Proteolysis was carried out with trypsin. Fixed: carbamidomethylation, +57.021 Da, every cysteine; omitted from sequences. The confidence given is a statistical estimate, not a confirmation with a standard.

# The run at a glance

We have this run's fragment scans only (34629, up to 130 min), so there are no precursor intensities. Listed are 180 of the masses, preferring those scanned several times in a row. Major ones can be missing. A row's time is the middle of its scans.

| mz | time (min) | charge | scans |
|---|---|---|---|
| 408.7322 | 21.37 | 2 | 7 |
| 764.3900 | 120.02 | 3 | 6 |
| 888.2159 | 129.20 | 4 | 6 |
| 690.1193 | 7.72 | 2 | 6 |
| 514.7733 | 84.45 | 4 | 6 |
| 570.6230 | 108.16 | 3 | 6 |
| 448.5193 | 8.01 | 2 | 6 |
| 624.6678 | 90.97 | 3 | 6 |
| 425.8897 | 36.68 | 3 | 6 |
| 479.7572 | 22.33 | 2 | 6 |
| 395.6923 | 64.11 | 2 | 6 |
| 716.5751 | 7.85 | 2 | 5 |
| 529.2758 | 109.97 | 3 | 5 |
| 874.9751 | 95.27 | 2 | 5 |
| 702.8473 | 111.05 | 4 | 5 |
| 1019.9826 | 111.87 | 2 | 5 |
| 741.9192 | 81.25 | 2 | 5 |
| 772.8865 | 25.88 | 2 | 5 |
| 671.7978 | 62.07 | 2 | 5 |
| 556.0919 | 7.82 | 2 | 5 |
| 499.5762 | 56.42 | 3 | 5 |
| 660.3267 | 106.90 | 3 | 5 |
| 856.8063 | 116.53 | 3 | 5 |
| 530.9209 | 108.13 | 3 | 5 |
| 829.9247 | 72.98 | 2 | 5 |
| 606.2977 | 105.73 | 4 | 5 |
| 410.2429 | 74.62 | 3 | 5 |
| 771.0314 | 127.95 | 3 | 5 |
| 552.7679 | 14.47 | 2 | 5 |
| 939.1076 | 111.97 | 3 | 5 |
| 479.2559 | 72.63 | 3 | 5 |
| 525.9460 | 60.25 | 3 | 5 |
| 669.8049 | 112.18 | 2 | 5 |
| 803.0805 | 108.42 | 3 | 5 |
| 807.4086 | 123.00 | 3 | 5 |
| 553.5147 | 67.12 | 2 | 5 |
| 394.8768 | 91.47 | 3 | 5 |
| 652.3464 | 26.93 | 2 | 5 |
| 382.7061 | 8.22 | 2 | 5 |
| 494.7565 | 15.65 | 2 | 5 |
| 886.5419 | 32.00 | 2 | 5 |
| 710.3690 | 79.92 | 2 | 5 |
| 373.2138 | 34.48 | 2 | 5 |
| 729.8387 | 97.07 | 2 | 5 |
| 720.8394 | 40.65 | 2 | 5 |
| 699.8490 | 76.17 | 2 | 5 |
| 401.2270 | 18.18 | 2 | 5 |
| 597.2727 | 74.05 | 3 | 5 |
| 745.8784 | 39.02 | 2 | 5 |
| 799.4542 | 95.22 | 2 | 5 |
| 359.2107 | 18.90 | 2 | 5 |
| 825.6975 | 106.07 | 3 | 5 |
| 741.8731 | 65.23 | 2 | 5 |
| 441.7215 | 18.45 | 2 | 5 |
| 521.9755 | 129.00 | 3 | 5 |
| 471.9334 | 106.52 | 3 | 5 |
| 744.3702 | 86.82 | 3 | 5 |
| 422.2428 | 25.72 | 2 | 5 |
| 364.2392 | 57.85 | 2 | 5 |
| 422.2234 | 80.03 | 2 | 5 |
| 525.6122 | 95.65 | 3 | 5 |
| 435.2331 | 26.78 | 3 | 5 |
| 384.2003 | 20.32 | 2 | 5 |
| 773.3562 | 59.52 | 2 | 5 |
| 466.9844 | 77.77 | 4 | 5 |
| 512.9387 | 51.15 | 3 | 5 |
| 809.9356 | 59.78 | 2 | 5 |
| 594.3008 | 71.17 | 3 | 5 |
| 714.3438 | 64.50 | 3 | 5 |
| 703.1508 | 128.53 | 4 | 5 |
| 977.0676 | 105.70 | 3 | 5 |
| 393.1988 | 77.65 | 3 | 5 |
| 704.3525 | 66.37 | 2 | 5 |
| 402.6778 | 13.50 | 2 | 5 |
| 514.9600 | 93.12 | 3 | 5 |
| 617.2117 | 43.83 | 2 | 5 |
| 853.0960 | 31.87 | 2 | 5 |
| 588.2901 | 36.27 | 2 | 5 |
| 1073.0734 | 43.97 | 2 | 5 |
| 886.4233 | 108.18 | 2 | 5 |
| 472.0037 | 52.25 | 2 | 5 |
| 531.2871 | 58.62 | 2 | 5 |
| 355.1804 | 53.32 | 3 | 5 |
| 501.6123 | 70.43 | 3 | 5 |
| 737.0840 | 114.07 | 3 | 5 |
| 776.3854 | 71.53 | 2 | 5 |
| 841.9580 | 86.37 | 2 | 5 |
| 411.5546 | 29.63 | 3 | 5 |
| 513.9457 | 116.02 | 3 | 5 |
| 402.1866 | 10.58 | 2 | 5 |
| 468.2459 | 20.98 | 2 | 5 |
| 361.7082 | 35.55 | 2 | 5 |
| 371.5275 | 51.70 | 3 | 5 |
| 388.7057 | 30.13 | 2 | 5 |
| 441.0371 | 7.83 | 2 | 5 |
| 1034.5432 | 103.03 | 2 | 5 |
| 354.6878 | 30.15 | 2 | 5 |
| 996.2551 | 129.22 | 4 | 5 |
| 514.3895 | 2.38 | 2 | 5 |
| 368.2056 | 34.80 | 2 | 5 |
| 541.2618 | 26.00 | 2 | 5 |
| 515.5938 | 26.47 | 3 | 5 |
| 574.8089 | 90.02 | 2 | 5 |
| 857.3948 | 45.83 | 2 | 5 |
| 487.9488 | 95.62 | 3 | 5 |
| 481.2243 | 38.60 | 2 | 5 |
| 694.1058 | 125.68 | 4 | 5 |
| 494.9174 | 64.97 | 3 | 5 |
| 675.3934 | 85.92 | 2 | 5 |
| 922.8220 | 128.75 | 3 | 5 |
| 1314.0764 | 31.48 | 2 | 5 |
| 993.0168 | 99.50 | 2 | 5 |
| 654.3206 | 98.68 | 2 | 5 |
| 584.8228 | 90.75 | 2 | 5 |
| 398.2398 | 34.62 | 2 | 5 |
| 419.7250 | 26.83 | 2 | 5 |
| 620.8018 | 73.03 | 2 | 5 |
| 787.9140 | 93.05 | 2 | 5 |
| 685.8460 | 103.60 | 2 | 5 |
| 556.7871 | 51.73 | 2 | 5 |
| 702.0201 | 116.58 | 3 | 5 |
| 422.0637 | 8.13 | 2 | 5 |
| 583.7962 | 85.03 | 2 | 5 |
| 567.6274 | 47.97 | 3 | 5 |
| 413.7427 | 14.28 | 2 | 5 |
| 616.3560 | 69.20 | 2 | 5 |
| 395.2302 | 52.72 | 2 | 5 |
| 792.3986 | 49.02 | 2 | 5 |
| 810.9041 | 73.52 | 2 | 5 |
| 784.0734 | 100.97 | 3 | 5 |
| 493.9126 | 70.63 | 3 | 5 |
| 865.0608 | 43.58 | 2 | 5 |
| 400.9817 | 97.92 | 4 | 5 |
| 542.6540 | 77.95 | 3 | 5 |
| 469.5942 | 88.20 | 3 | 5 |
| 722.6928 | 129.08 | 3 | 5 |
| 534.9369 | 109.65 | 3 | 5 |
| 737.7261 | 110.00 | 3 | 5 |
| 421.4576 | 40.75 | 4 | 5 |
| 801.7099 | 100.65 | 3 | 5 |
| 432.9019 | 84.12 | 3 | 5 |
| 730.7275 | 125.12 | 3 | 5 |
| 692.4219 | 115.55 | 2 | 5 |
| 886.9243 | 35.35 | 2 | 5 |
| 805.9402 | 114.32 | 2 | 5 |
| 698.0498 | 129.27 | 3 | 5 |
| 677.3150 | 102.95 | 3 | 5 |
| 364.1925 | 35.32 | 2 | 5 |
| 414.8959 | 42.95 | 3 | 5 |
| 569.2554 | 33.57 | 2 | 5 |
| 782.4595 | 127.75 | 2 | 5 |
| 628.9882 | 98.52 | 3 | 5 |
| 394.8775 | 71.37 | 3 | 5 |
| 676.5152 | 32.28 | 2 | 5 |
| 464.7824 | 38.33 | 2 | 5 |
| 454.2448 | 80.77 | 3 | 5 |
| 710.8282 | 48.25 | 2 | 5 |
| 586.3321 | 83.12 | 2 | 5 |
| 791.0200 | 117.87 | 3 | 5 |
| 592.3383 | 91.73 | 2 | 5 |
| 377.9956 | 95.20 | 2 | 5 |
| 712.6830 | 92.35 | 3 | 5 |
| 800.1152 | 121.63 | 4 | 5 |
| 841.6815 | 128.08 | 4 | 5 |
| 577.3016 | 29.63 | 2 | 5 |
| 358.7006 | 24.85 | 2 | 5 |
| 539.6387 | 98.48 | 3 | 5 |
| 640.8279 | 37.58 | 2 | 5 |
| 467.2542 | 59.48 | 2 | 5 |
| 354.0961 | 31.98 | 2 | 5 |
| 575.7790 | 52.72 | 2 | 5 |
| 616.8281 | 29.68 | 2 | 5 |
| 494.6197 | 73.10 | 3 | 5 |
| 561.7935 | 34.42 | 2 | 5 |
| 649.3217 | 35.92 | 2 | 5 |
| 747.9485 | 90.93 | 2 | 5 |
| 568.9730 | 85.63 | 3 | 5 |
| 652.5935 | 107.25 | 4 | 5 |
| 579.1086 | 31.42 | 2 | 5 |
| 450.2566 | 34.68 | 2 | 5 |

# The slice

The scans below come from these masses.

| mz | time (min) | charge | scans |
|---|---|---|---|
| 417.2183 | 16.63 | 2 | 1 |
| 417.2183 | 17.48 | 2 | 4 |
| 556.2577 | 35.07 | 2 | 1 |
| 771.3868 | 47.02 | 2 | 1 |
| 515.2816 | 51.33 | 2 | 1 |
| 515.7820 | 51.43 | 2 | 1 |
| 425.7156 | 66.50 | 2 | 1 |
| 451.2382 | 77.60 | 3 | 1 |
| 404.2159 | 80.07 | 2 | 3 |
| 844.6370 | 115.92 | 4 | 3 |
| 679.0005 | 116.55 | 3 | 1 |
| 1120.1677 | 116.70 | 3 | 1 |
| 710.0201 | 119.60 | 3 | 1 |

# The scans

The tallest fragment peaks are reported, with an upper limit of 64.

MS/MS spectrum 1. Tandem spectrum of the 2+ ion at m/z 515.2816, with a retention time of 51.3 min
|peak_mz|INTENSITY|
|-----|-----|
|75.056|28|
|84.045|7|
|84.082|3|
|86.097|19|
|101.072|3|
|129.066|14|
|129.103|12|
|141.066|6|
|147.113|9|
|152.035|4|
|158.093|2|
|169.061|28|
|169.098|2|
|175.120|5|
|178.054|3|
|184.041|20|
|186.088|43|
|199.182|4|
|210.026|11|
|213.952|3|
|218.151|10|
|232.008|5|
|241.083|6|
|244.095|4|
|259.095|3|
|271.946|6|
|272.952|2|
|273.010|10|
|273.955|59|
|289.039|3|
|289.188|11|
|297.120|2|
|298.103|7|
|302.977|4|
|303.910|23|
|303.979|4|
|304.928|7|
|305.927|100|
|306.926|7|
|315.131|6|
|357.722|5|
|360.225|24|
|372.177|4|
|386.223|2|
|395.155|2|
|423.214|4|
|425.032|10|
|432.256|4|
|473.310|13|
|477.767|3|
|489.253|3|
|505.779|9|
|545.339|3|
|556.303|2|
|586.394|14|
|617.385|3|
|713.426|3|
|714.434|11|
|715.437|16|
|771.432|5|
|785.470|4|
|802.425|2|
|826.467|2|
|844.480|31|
Assigned peaks:
mz,ion
147.113,y1 +K
218.151,y2 +A
289.188,y3 +A
360.225,y4 +A
473.310,y5 +I
586.394,y6 +L
715.437,y7 +E
844.480,y8 +E
186.088,b2 +GQ
315.131,b3 +E
129.103,y1-H2O
826.467,y8-H2O
477.767,y9-H2O^2
169.061,b2-NH3
297.120,b3-H2O
298.103,b3-NH3
158.093,a2
372.177,int EEL
84.045,imm E-H2O
84.082,imm K-NH3
86.097,imm L/I
101.072,imm Q
Candidate: GQEELIAAAK (confidence 99%)

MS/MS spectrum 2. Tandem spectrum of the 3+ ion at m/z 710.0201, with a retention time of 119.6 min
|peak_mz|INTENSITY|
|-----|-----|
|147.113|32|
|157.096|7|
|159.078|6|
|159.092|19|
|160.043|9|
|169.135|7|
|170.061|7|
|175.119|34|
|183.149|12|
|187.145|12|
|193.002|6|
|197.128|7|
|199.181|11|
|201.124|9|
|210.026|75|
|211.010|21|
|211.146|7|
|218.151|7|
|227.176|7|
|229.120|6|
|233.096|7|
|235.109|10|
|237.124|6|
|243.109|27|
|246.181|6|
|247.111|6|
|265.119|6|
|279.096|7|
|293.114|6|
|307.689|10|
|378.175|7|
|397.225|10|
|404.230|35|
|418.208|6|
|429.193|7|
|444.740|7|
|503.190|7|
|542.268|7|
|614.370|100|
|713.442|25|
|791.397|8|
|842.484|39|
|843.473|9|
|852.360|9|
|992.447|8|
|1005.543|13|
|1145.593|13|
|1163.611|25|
Assigned peaks:
mz,ion
147.113,y1 +K
218.151,y2 +A
404.230,y3 +W
614.370,y5 +PI
307.689,y5^2
713.442,y6 +V
842.484,y7 +E
1005.543,y8 +Y
1163.611,y10 +GT
243.109,b3 +GGQ
852.360,b8
201.124,y2-NH3
1145.593,y10-H2O
503.190,b5-H2O
159.078,int GT
169.135,int VP-CO
183.149,int PI-CO
197.128,int VP
211.146,int PI
229.120,int EV
233.096,int MT
237.124,int TY-CO
247.111,int TY-H2O
265.119,int TY
293.114,int YE
397.225,int PIW
159.092,imm W
Candidate: GGQYDVMTIGTYEVPIWAK (confidence 99%)

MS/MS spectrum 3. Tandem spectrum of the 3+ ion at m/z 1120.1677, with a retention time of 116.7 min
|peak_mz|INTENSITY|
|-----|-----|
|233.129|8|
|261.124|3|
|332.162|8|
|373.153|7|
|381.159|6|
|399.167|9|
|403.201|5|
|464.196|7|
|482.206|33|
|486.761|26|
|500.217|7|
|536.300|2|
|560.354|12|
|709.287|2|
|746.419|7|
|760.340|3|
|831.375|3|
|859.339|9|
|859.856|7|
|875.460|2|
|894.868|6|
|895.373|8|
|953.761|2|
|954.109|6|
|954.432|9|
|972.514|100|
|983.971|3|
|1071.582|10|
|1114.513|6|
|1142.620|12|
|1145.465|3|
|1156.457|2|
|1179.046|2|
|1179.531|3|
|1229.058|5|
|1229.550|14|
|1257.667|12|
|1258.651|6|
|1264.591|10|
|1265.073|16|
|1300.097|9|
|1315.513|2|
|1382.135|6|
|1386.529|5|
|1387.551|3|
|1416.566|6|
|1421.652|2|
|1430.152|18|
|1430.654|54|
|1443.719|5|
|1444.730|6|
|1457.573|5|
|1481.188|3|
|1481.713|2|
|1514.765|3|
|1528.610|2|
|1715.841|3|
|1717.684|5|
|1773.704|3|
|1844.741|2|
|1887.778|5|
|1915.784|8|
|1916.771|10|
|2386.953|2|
Assigned peaks:
mz,ion
560.354,y5
746.419,y7 +AD
875.460,y8 +E
972.514,y9 +P
486.761,y9^2
1071.582,y10 +V
536.300,y10^2
1142.620,y11 +A
1443.719,y13 +WD
1514.765,y14 +A
983.971,y18^2
1229.058,y22^2
1300.097,y24^2 +AA
1430.152,y26^2 +PY
399.167,b3 +[Gln->pyro-Glu]-QWT
500.217,b4 +T
760.340,b6 +PY
831.375,b7 +A
1773.704,b15
1844.741,b16 +A
1915.784,b17 +A
1421.652,y26-NH3^2
381.159,b3-H2O
482.206,b4-H2O
233.129,int PY-CO
261.124,int PY
332.162,int PYA
373.153,int AWD
403.201,int PYAA
1229.550,y22^2 M+1
1430.654,y26^2 M+1
1444.730,y13 M+1
Candidate: [Gln->pyro-Glu]-QWTTPYAATEEMHDEAAWDAVPEADKVSAR (confidence 99%)

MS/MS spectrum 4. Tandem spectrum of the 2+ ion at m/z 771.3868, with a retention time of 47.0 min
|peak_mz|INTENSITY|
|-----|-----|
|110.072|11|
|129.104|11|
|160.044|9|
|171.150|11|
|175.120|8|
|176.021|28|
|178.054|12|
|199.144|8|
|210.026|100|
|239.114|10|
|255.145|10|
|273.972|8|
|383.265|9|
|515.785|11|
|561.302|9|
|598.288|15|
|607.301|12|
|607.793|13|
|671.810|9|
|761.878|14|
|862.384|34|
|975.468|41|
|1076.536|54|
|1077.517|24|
Assigned peaks:
mz,ion
175.120,y1 +R
561.302,y5
862.384,y8 +DAD
975.468,y9 +I
1076.536,y10 +T
607.301,y11^2 +H
671.810,y12^2 +E
199.144,b2 +VV
255.145,y2-NH3
598.288,y11-H2O^2
171.150,a2
761.878,prec-H2O^2
239.114,int HT
110.072,imm H
Candidate: VVEHTIDADTTSPR via the M+1 peak (confidence 99%)

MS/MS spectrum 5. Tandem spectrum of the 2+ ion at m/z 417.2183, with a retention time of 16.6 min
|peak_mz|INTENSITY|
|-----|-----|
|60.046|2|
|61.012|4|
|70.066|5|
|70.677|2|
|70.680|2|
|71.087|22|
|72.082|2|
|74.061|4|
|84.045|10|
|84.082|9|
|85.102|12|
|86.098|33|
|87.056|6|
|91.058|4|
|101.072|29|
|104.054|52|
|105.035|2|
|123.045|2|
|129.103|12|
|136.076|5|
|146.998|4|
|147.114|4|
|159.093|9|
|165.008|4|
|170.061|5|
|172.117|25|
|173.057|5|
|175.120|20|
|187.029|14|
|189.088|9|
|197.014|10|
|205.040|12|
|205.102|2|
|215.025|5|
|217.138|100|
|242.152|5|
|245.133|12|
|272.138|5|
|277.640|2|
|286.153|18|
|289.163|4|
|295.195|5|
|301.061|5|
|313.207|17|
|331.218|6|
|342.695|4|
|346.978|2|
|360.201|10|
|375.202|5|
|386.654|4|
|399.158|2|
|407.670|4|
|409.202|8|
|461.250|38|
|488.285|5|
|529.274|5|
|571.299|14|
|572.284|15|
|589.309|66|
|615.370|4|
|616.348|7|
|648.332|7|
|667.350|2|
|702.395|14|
Assigned peaks:
mz,ion
175.120,y1 +R
289.163,y2 +N
360.201,y3 +A
461.250,y4 +T
589.309,y5 +Q
702.395,y6 +L
245.133,b2 +ML
272.138,y2-NH3
571.299,y5-H2O
572.284,y5-NH3
286.153,y5-H2O^2
342.695,y6-H2O^2
217.138,a2
242.152,int LQ
74.061,imm T
84.045,imm Q-NH3
86.098,imm L/I
87.056,imm N
101.072,imm Q
104.054,imm M
Candidate: MLQTANR (confidence 99%)

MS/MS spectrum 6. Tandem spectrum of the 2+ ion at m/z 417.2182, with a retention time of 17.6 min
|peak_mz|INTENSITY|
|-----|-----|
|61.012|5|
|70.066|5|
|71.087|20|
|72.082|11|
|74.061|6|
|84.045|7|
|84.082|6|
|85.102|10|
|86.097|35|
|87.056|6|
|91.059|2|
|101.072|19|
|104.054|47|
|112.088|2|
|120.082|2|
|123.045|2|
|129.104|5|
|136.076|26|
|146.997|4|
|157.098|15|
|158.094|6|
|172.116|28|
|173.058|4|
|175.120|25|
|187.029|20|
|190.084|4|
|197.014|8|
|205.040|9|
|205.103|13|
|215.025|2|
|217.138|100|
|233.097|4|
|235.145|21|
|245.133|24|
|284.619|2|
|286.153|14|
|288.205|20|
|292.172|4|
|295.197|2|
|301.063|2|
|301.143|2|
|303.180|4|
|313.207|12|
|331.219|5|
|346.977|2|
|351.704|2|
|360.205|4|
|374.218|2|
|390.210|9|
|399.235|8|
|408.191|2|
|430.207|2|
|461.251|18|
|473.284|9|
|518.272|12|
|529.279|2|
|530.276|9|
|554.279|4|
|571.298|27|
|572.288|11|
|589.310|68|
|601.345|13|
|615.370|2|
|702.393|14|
The same precursor as scan 5. Shared peaks include scan 5's b2, y1, y3, y4, y5 and y6.
Assigned peaks:
mz,ion
175.120,y1 +R
360.205,y3 +AN
461.251,y4 +T
589.310,y5 +Q
702.393,y6 +L
351.704,y6^2
245.133,b2 +ML
158.094,y1-NH3
571.298,y5-H2O
572.288,y5-NH3
286.153,y5-H2O^2
217.138,a2
74.061,imm T
84.045,imm Q-NH3
86.097,imm L/I
87.056,imm N
101.072,imm Q
104.054,imm M
112.088,imm R-NH3
Candidate: MLQTANR (confidence 95%)

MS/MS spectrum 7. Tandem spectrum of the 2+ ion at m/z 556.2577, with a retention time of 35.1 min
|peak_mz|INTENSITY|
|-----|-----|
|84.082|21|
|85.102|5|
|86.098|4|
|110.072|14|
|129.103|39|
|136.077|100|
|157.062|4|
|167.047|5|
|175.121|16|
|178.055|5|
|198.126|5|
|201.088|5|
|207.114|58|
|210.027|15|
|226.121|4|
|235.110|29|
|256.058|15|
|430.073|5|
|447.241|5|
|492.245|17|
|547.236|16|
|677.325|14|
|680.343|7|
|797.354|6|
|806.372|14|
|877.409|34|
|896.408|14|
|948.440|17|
Assigned peaks:
mz,ion
447.241,y3 +HYK
677.325,y5 +TE
806.372,y6 +E
877.409,y7 +A
948.440,y8 +A
235.110,b2 +YA
129.103,y1-H2O
207.114,a2
201.088,int AE
84.082,imm K-NH3
110.072,imm H
136.077,imm Y
Candidate: YAAETEHYK (confidence 90%)

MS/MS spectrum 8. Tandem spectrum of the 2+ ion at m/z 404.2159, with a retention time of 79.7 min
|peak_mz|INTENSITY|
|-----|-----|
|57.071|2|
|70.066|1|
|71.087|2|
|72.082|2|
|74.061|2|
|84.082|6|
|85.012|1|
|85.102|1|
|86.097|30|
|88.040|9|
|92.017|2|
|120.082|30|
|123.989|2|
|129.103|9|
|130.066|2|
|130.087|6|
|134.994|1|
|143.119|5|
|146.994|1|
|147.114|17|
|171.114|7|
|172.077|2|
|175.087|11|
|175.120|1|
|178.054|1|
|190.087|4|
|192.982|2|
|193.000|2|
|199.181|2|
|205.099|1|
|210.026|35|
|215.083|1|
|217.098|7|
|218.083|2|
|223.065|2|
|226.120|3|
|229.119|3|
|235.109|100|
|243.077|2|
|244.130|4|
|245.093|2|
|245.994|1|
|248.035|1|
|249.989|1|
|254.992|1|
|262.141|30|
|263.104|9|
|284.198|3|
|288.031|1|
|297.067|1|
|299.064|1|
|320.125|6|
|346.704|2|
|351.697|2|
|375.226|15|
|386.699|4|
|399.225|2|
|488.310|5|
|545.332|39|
Assigned peaks:
mz,ion
147.114,y1 +K
262.141,y2 +D
375.226,y3 +I
488.310,y4 +L
545.332,y5 +G
346.704,y6^2 +F
263.104,b2 +DF
320.125,b3 +G
129.103,y1-H2O
130.087,y1-NH3
244.130,y2-H2O
245.093,b2-H2O
88.040,a1
235.109,a2
143.119,int GL-CO
171.114,int GL
205.099,int FG
229.119,int ID
284.198,int GLI
399.225,int GLID
84.082,imm K-NH3
86.097,imm L/I
120.082,imm F
Candidate: DFGLIDK (confidence 99%)

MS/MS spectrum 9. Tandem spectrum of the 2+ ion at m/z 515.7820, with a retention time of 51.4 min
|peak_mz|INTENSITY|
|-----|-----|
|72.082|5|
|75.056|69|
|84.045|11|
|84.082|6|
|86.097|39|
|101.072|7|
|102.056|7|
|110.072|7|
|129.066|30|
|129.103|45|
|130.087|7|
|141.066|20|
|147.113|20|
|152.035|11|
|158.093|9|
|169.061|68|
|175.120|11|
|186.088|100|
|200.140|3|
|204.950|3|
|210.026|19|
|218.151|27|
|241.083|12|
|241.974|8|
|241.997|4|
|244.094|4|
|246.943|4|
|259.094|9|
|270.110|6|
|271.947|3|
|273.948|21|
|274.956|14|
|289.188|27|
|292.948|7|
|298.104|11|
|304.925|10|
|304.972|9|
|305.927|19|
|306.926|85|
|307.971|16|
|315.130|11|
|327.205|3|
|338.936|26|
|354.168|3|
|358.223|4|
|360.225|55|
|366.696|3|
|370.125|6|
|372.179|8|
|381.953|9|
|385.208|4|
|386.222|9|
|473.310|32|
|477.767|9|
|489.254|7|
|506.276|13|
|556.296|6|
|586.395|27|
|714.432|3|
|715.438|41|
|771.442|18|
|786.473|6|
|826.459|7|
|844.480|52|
Assigned peaks:
mz,ion
147.113,y1 +K
218.151,y2 +A
289.188,y3 +A
360.225,y4 +A
473.310,y5 +I
586.395,y6 +L
715.438,y7 +E
358.223,y7^2
844.480,y8 +E
186.088,b2 +GQ
315.130,b3 +E
129.103,y1-H2O
130.087,y1-NH3
200.140,y2-H2O
477.767,y9-H2O^2
169.061,b2-NH3
298.104,b3-NH3
158.093,a2
506.276,prec-H2O^2
241.083,int EE-H2O
259.094,int EE
327.205,int IAAA
354.168,int EEL-H2O
372.179,int EEL
84.045,imm E-H2O
84.082,imm K-NH3
86.097,imm L/I
101.072,imm Q
102.056,imm E
Candidate: GQEELIAAAK via the M+1 peak (confidence 99%)

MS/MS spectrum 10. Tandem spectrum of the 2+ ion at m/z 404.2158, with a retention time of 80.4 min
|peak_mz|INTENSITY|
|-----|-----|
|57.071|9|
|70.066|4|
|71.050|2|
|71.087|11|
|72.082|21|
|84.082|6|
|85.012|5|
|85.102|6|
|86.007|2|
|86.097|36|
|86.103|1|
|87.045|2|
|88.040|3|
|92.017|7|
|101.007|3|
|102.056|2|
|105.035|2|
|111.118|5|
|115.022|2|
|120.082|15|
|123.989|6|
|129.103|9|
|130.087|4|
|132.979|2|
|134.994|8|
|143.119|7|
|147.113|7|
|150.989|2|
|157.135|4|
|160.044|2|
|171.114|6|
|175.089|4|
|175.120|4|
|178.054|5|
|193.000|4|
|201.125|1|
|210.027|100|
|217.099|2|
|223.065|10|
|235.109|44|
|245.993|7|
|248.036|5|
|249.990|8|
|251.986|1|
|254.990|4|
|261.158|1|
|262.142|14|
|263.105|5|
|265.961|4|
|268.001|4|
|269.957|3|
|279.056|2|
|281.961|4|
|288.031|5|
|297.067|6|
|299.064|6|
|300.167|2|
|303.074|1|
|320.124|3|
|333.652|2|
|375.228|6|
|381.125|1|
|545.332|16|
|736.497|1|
The same precursor as scan 8. The peaks in common include scan 8's b2, b3, y1, y2, y3 and y5.
Assigned peaks:
mz,ion
147.113,y1 +K
262.142,y2 +D
375.228,y3 +I
545.332,y5 +GL
263.105,b2 +DF
320.124,b3 +G
129.103,y1-H2O
130.087,y1-NH3
88.040,a1
235.109,a2
84.082,imm K-NH3
86.097,imm L/I
120.082,imm F
Candidate: DFGLIDK (confidence 95%)

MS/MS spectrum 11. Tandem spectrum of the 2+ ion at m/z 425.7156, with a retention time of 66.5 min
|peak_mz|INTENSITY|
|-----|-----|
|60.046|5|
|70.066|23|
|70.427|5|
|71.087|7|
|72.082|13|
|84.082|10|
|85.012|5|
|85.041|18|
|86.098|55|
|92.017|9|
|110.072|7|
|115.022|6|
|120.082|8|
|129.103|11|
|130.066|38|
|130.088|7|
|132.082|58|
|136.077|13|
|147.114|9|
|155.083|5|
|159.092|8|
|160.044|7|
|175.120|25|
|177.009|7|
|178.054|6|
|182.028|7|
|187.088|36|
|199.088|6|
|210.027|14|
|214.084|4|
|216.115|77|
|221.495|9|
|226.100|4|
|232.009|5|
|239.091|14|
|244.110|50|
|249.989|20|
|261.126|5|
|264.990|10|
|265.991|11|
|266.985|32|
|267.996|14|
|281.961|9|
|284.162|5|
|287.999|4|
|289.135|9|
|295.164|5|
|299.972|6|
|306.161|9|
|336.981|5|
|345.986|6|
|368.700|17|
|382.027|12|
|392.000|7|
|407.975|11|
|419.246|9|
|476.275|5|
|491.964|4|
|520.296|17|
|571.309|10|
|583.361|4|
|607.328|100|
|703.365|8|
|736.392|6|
Assigned peaks:
mz,ion
175.120,y1 +R
306.161,y2 +M
419.246,y3 +I
520.296,y4 +T
607.328,y5 +S
244.110,b2 +GW
289.135,y2-NH3
295.164,y5-H2O^2
226.100,b2-H2O
216.115,a2
60.046,imm S
86.098,imm L/I
159.092,imm W
Candidate: GWSTIMR (confidence 99%)

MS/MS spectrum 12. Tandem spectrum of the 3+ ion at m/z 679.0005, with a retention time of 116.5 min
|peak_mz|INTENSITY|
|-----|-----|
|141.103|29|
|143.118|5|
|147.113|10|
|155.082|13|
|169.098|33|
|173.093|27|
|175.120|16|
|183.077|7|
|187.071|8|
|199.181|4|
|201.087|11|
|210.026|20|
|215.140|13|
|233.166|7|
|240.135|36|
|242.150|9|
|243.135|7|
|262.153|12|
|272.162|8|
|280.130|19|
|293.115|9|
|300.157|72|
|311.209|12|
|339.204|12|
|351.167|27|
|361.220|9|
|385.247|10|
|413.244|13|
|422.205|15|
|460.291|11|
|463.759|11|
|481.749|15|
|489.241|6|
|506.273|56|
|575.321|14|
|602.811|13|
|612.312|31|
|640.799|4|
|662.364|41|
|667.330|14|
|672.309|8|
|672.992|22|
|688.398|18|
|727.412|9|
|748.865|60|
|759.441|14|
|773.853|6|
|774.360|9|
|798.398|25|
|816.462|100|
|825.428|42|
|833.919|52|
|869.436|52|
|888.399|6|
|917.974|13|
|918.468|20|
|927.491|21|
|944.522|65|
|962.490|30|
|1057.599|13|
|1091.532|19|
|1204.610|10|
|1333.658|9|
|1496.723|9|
Assigned peaks:
mz,ion
175.120,y1 +R
262.153,y2 +S
506.273,y4 +PF
662.364,y6 +GV
825.428,y7 +Y
962.490,y8 +H
481.749,y8^2
1091.532,y9 +E
1204.610,y10 +L
602.811,y10^2
1333.658,y11 +E
667.330,y11^2
1496.723,y12 +Y
748.865,y12^2
798.398,y13^2 +V
833.919,y14^2 +A
869.436,y15^2 +A
612.312,y16^3 +P
201.087,b2 +EA
183.077,b2-H2O
280.130,b3-H2O
351.167,b4-H2O
422.205,b5-H2O
173.093,a2
141.103,int AP-CO
169.098,int AP
215.140,int EL-CO
240.135,int APA
242.150,int AAV
243.135,int EL
293.115,int YE
339.204,int PAAV
Candidate: EAPAAVYELEHYGVPFSR (confidence 99%)
Likely co-fragmented peptide: ADLLQGALDVVSR [z=2] - b2 187.071, b3 300.157, y3 361.220, b4 413.244, y4 460.291, y5 575.321, y6 688.398, y7 759.441, y8 816.462, y9 944.522, y10 1057.599

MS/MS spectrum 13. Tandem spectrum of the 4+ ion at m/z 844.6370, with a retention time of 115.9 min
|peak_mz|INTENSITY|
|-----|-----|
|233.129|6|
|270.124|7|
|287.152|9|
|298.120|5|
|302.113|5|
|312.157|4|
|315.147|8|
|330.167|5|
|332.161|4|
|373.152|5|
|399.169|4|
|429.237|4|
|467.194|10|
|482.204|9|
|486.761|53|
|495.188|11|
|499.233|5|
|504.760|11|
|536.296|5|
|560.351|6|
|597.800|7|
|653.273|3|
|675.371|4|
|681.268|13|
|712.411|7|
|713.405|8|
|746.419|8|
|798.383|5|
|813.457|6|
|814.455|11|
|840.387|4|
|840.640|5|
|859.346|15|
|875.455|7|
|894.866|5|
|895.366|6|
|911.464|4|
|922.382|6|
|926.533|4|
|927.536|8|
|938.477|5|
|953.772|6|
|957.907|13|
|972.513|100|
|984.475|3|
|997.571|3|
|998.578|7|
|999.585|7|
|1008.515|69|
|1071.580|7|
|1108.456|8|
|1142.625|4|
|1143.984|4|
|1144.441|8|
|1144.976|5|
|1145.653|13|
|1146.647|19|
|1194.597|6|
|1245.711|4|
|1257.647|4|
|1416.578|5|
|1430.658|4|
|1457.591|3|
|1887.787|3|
Relative to scan 3, the neutral mass is about 17.04 Da heavier. The peaks in common include that scan's y5, y7, y8, y9, y9^2, y10, y10^2 and y11.
Assigned peaks:
mz,ion
560.351,y5
675.371,y6 +D
746.419,y7 +A
875.455,y8 +E
972.513,y9 +P
486.761,y9^2
1071.580,y10 +V
536.296,y10^2
1142.625,y11 +A
1257.647,y12 +D
953.772,y26^3
315.147,b2 +QW
298.120,b2-NH3
399.169,b3-NH3
499.233,b4-H2O
922.382,b16-H2O^2
957.907,b17-H2O^2
1108.456,b19-H2O^2
1143.984,b20-H2O^2
287.152,a2
840.387,prec-NH3^4
302.113,int WD
332.161,int PYA
373.152,int AWD
840.640,prec-NH3^4 M+1
Candidate: QWTTPYAATEEMHDEAAWDAVPEADKVSAR (confidence 90%)

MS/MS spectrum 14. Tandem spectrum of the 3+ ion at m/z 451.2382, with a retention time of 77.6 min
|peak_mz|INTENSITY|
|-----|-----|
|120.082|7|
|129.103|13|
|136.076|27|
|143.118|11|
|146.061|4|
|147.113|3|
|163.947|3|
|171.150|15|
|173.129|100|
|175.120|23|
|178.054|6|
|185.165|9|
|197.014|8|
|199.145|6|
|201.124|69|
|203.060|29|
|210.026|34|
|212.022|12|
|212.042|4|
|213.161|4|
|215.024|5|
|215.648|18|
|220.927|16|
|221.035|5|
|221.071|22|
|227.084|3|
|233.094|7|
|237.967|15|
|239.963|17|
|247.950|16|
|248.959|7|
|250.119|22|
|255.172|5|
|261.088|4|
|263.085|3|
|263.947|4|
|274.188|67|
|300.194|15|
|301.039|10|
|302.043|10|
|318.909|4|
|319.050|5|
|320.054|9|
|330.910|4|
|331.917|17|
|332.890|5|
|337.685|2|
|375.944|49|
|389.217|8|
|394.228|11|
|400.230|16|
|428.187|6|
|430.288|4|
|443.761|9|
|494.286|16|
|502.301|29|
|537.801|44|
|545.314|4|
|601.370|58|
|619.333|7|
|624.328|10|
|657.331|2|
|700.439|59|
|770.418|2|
Assigned peaks:
mz,ion
175.120,y1 +R
430.288,y3 +VR
215.648,y3^2
545.314,y4 +D
337.685,y5^2 +E
394.228,y6^2 +L
443.761,y7^2 +V
494.286,y8^2 +T
537.801,y9^2 +S
619.333,y10^2 +Y
657.331,y5-NH3
770.418,y6-NH3
261.088,b2-NH3
250.119,a2
136.076,imm Y
Candidate: NYSTVLEDVRR (confidence 99%)
Likely co-fragmented peptide: SLVVIDVR [z=2] - b2 201.124, y2 274.188, b3 300.194, y3 389.217, y4 502.301, y5 601.370, y6 700.439

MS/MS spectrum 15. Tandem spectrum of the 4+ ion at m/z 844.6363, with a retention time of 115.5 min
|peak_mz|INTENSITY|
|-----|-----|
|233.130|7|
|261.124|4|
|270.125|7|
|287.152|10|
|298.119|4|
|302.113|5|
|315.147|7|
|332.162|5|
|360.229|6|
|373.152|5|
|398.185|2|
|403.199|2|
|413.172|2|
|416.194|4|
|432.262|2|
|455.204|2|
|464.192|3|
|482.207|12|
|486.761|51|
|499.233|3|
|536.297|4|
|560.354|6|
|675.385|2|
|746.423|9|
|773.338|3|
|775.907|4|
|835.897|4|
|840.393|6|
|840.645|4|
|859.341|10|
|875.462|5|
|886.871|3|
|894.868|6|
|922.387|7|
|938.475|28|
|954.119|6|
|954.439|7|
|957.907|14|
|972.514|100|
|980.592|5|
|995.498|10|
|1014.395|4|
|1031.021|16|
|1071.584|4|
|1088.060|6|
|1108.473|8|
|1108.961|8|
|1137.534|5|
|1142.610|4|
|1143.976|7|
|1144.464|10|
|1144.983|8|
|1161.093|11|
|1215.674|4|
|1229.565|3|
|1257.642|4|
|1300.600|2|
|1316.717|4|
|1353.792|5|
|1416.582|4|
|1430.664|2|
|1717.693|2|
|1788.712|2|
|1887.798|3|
The same precursor as scan 13 and at about the same time. Shared peaks include that scan's y7, y8, y9, y9^2, y10, y10^2, y11 and y12.
Assigned peaks:
mz,ion
432.262,y4
560.354,y5 +K
675.385,y6 +D
746.423,y7 +A
875.462,y8 +E
972.514,y9 +P
486.761,y9^2
1071.584,y10 +V
536.297,y10^2
1142.610,y11 +A
1257.642,y12 +D
315.147,b2 +QW
416.194,b3 +T
298.119,b2-NH3
398.185,b3-H2O
499.233,b4-H2O
886.871,b15-H2O^2
922.387,b16-H2O^2
957.907,b17-H2O^2
1108.961,b19-NH3^2
1143.976,b20-H2O^2
1144.464,b20-NH3^2
287.152,a2
233.130,int PY-CO
261.124,int PY
302.113,int WD
332.162,int PYA
373.152,int AWD
403.199,int PYAA
413.172,int PEAD
Candidate: QWTTPYAATEEMHDEAAWDAVPEADKVSAR (confidence 90%)

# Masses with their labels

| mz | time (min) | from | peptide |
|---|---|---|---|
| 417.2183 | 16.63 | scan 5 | MLQTANR |
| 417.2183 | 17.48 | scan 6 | MLQTANR |
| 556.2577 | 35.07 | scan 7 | YAAETEHYK |
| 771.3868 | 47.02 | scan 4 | VVEHTIDADTTSPR via the M+1 peak |
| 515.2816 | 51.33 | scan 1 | GQEELIAAAK |
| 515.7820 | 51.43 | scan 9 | GQEELIAAAK via the M+1 peak |
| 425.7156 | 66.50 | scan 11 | GWSTIMR |
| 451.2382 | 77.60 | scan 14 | NYSTVLEDVRR |
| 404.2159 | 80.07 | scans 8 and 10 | DFGLIDK |
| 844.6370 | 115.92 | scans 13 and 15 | QWTTPYAATEEMHDEAAWDAVPEADKVSAR |
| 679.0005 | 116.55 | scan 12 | EAPAAVYELEHYGVPFSR |
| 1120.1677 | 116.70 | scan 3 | [Gln->pyro-Glu]-QWTTPYAATEEMHDEAAWDAVPEADKVSAR |
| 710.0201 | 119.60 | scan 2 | GGQYDVMTIGTYEVPIWAK |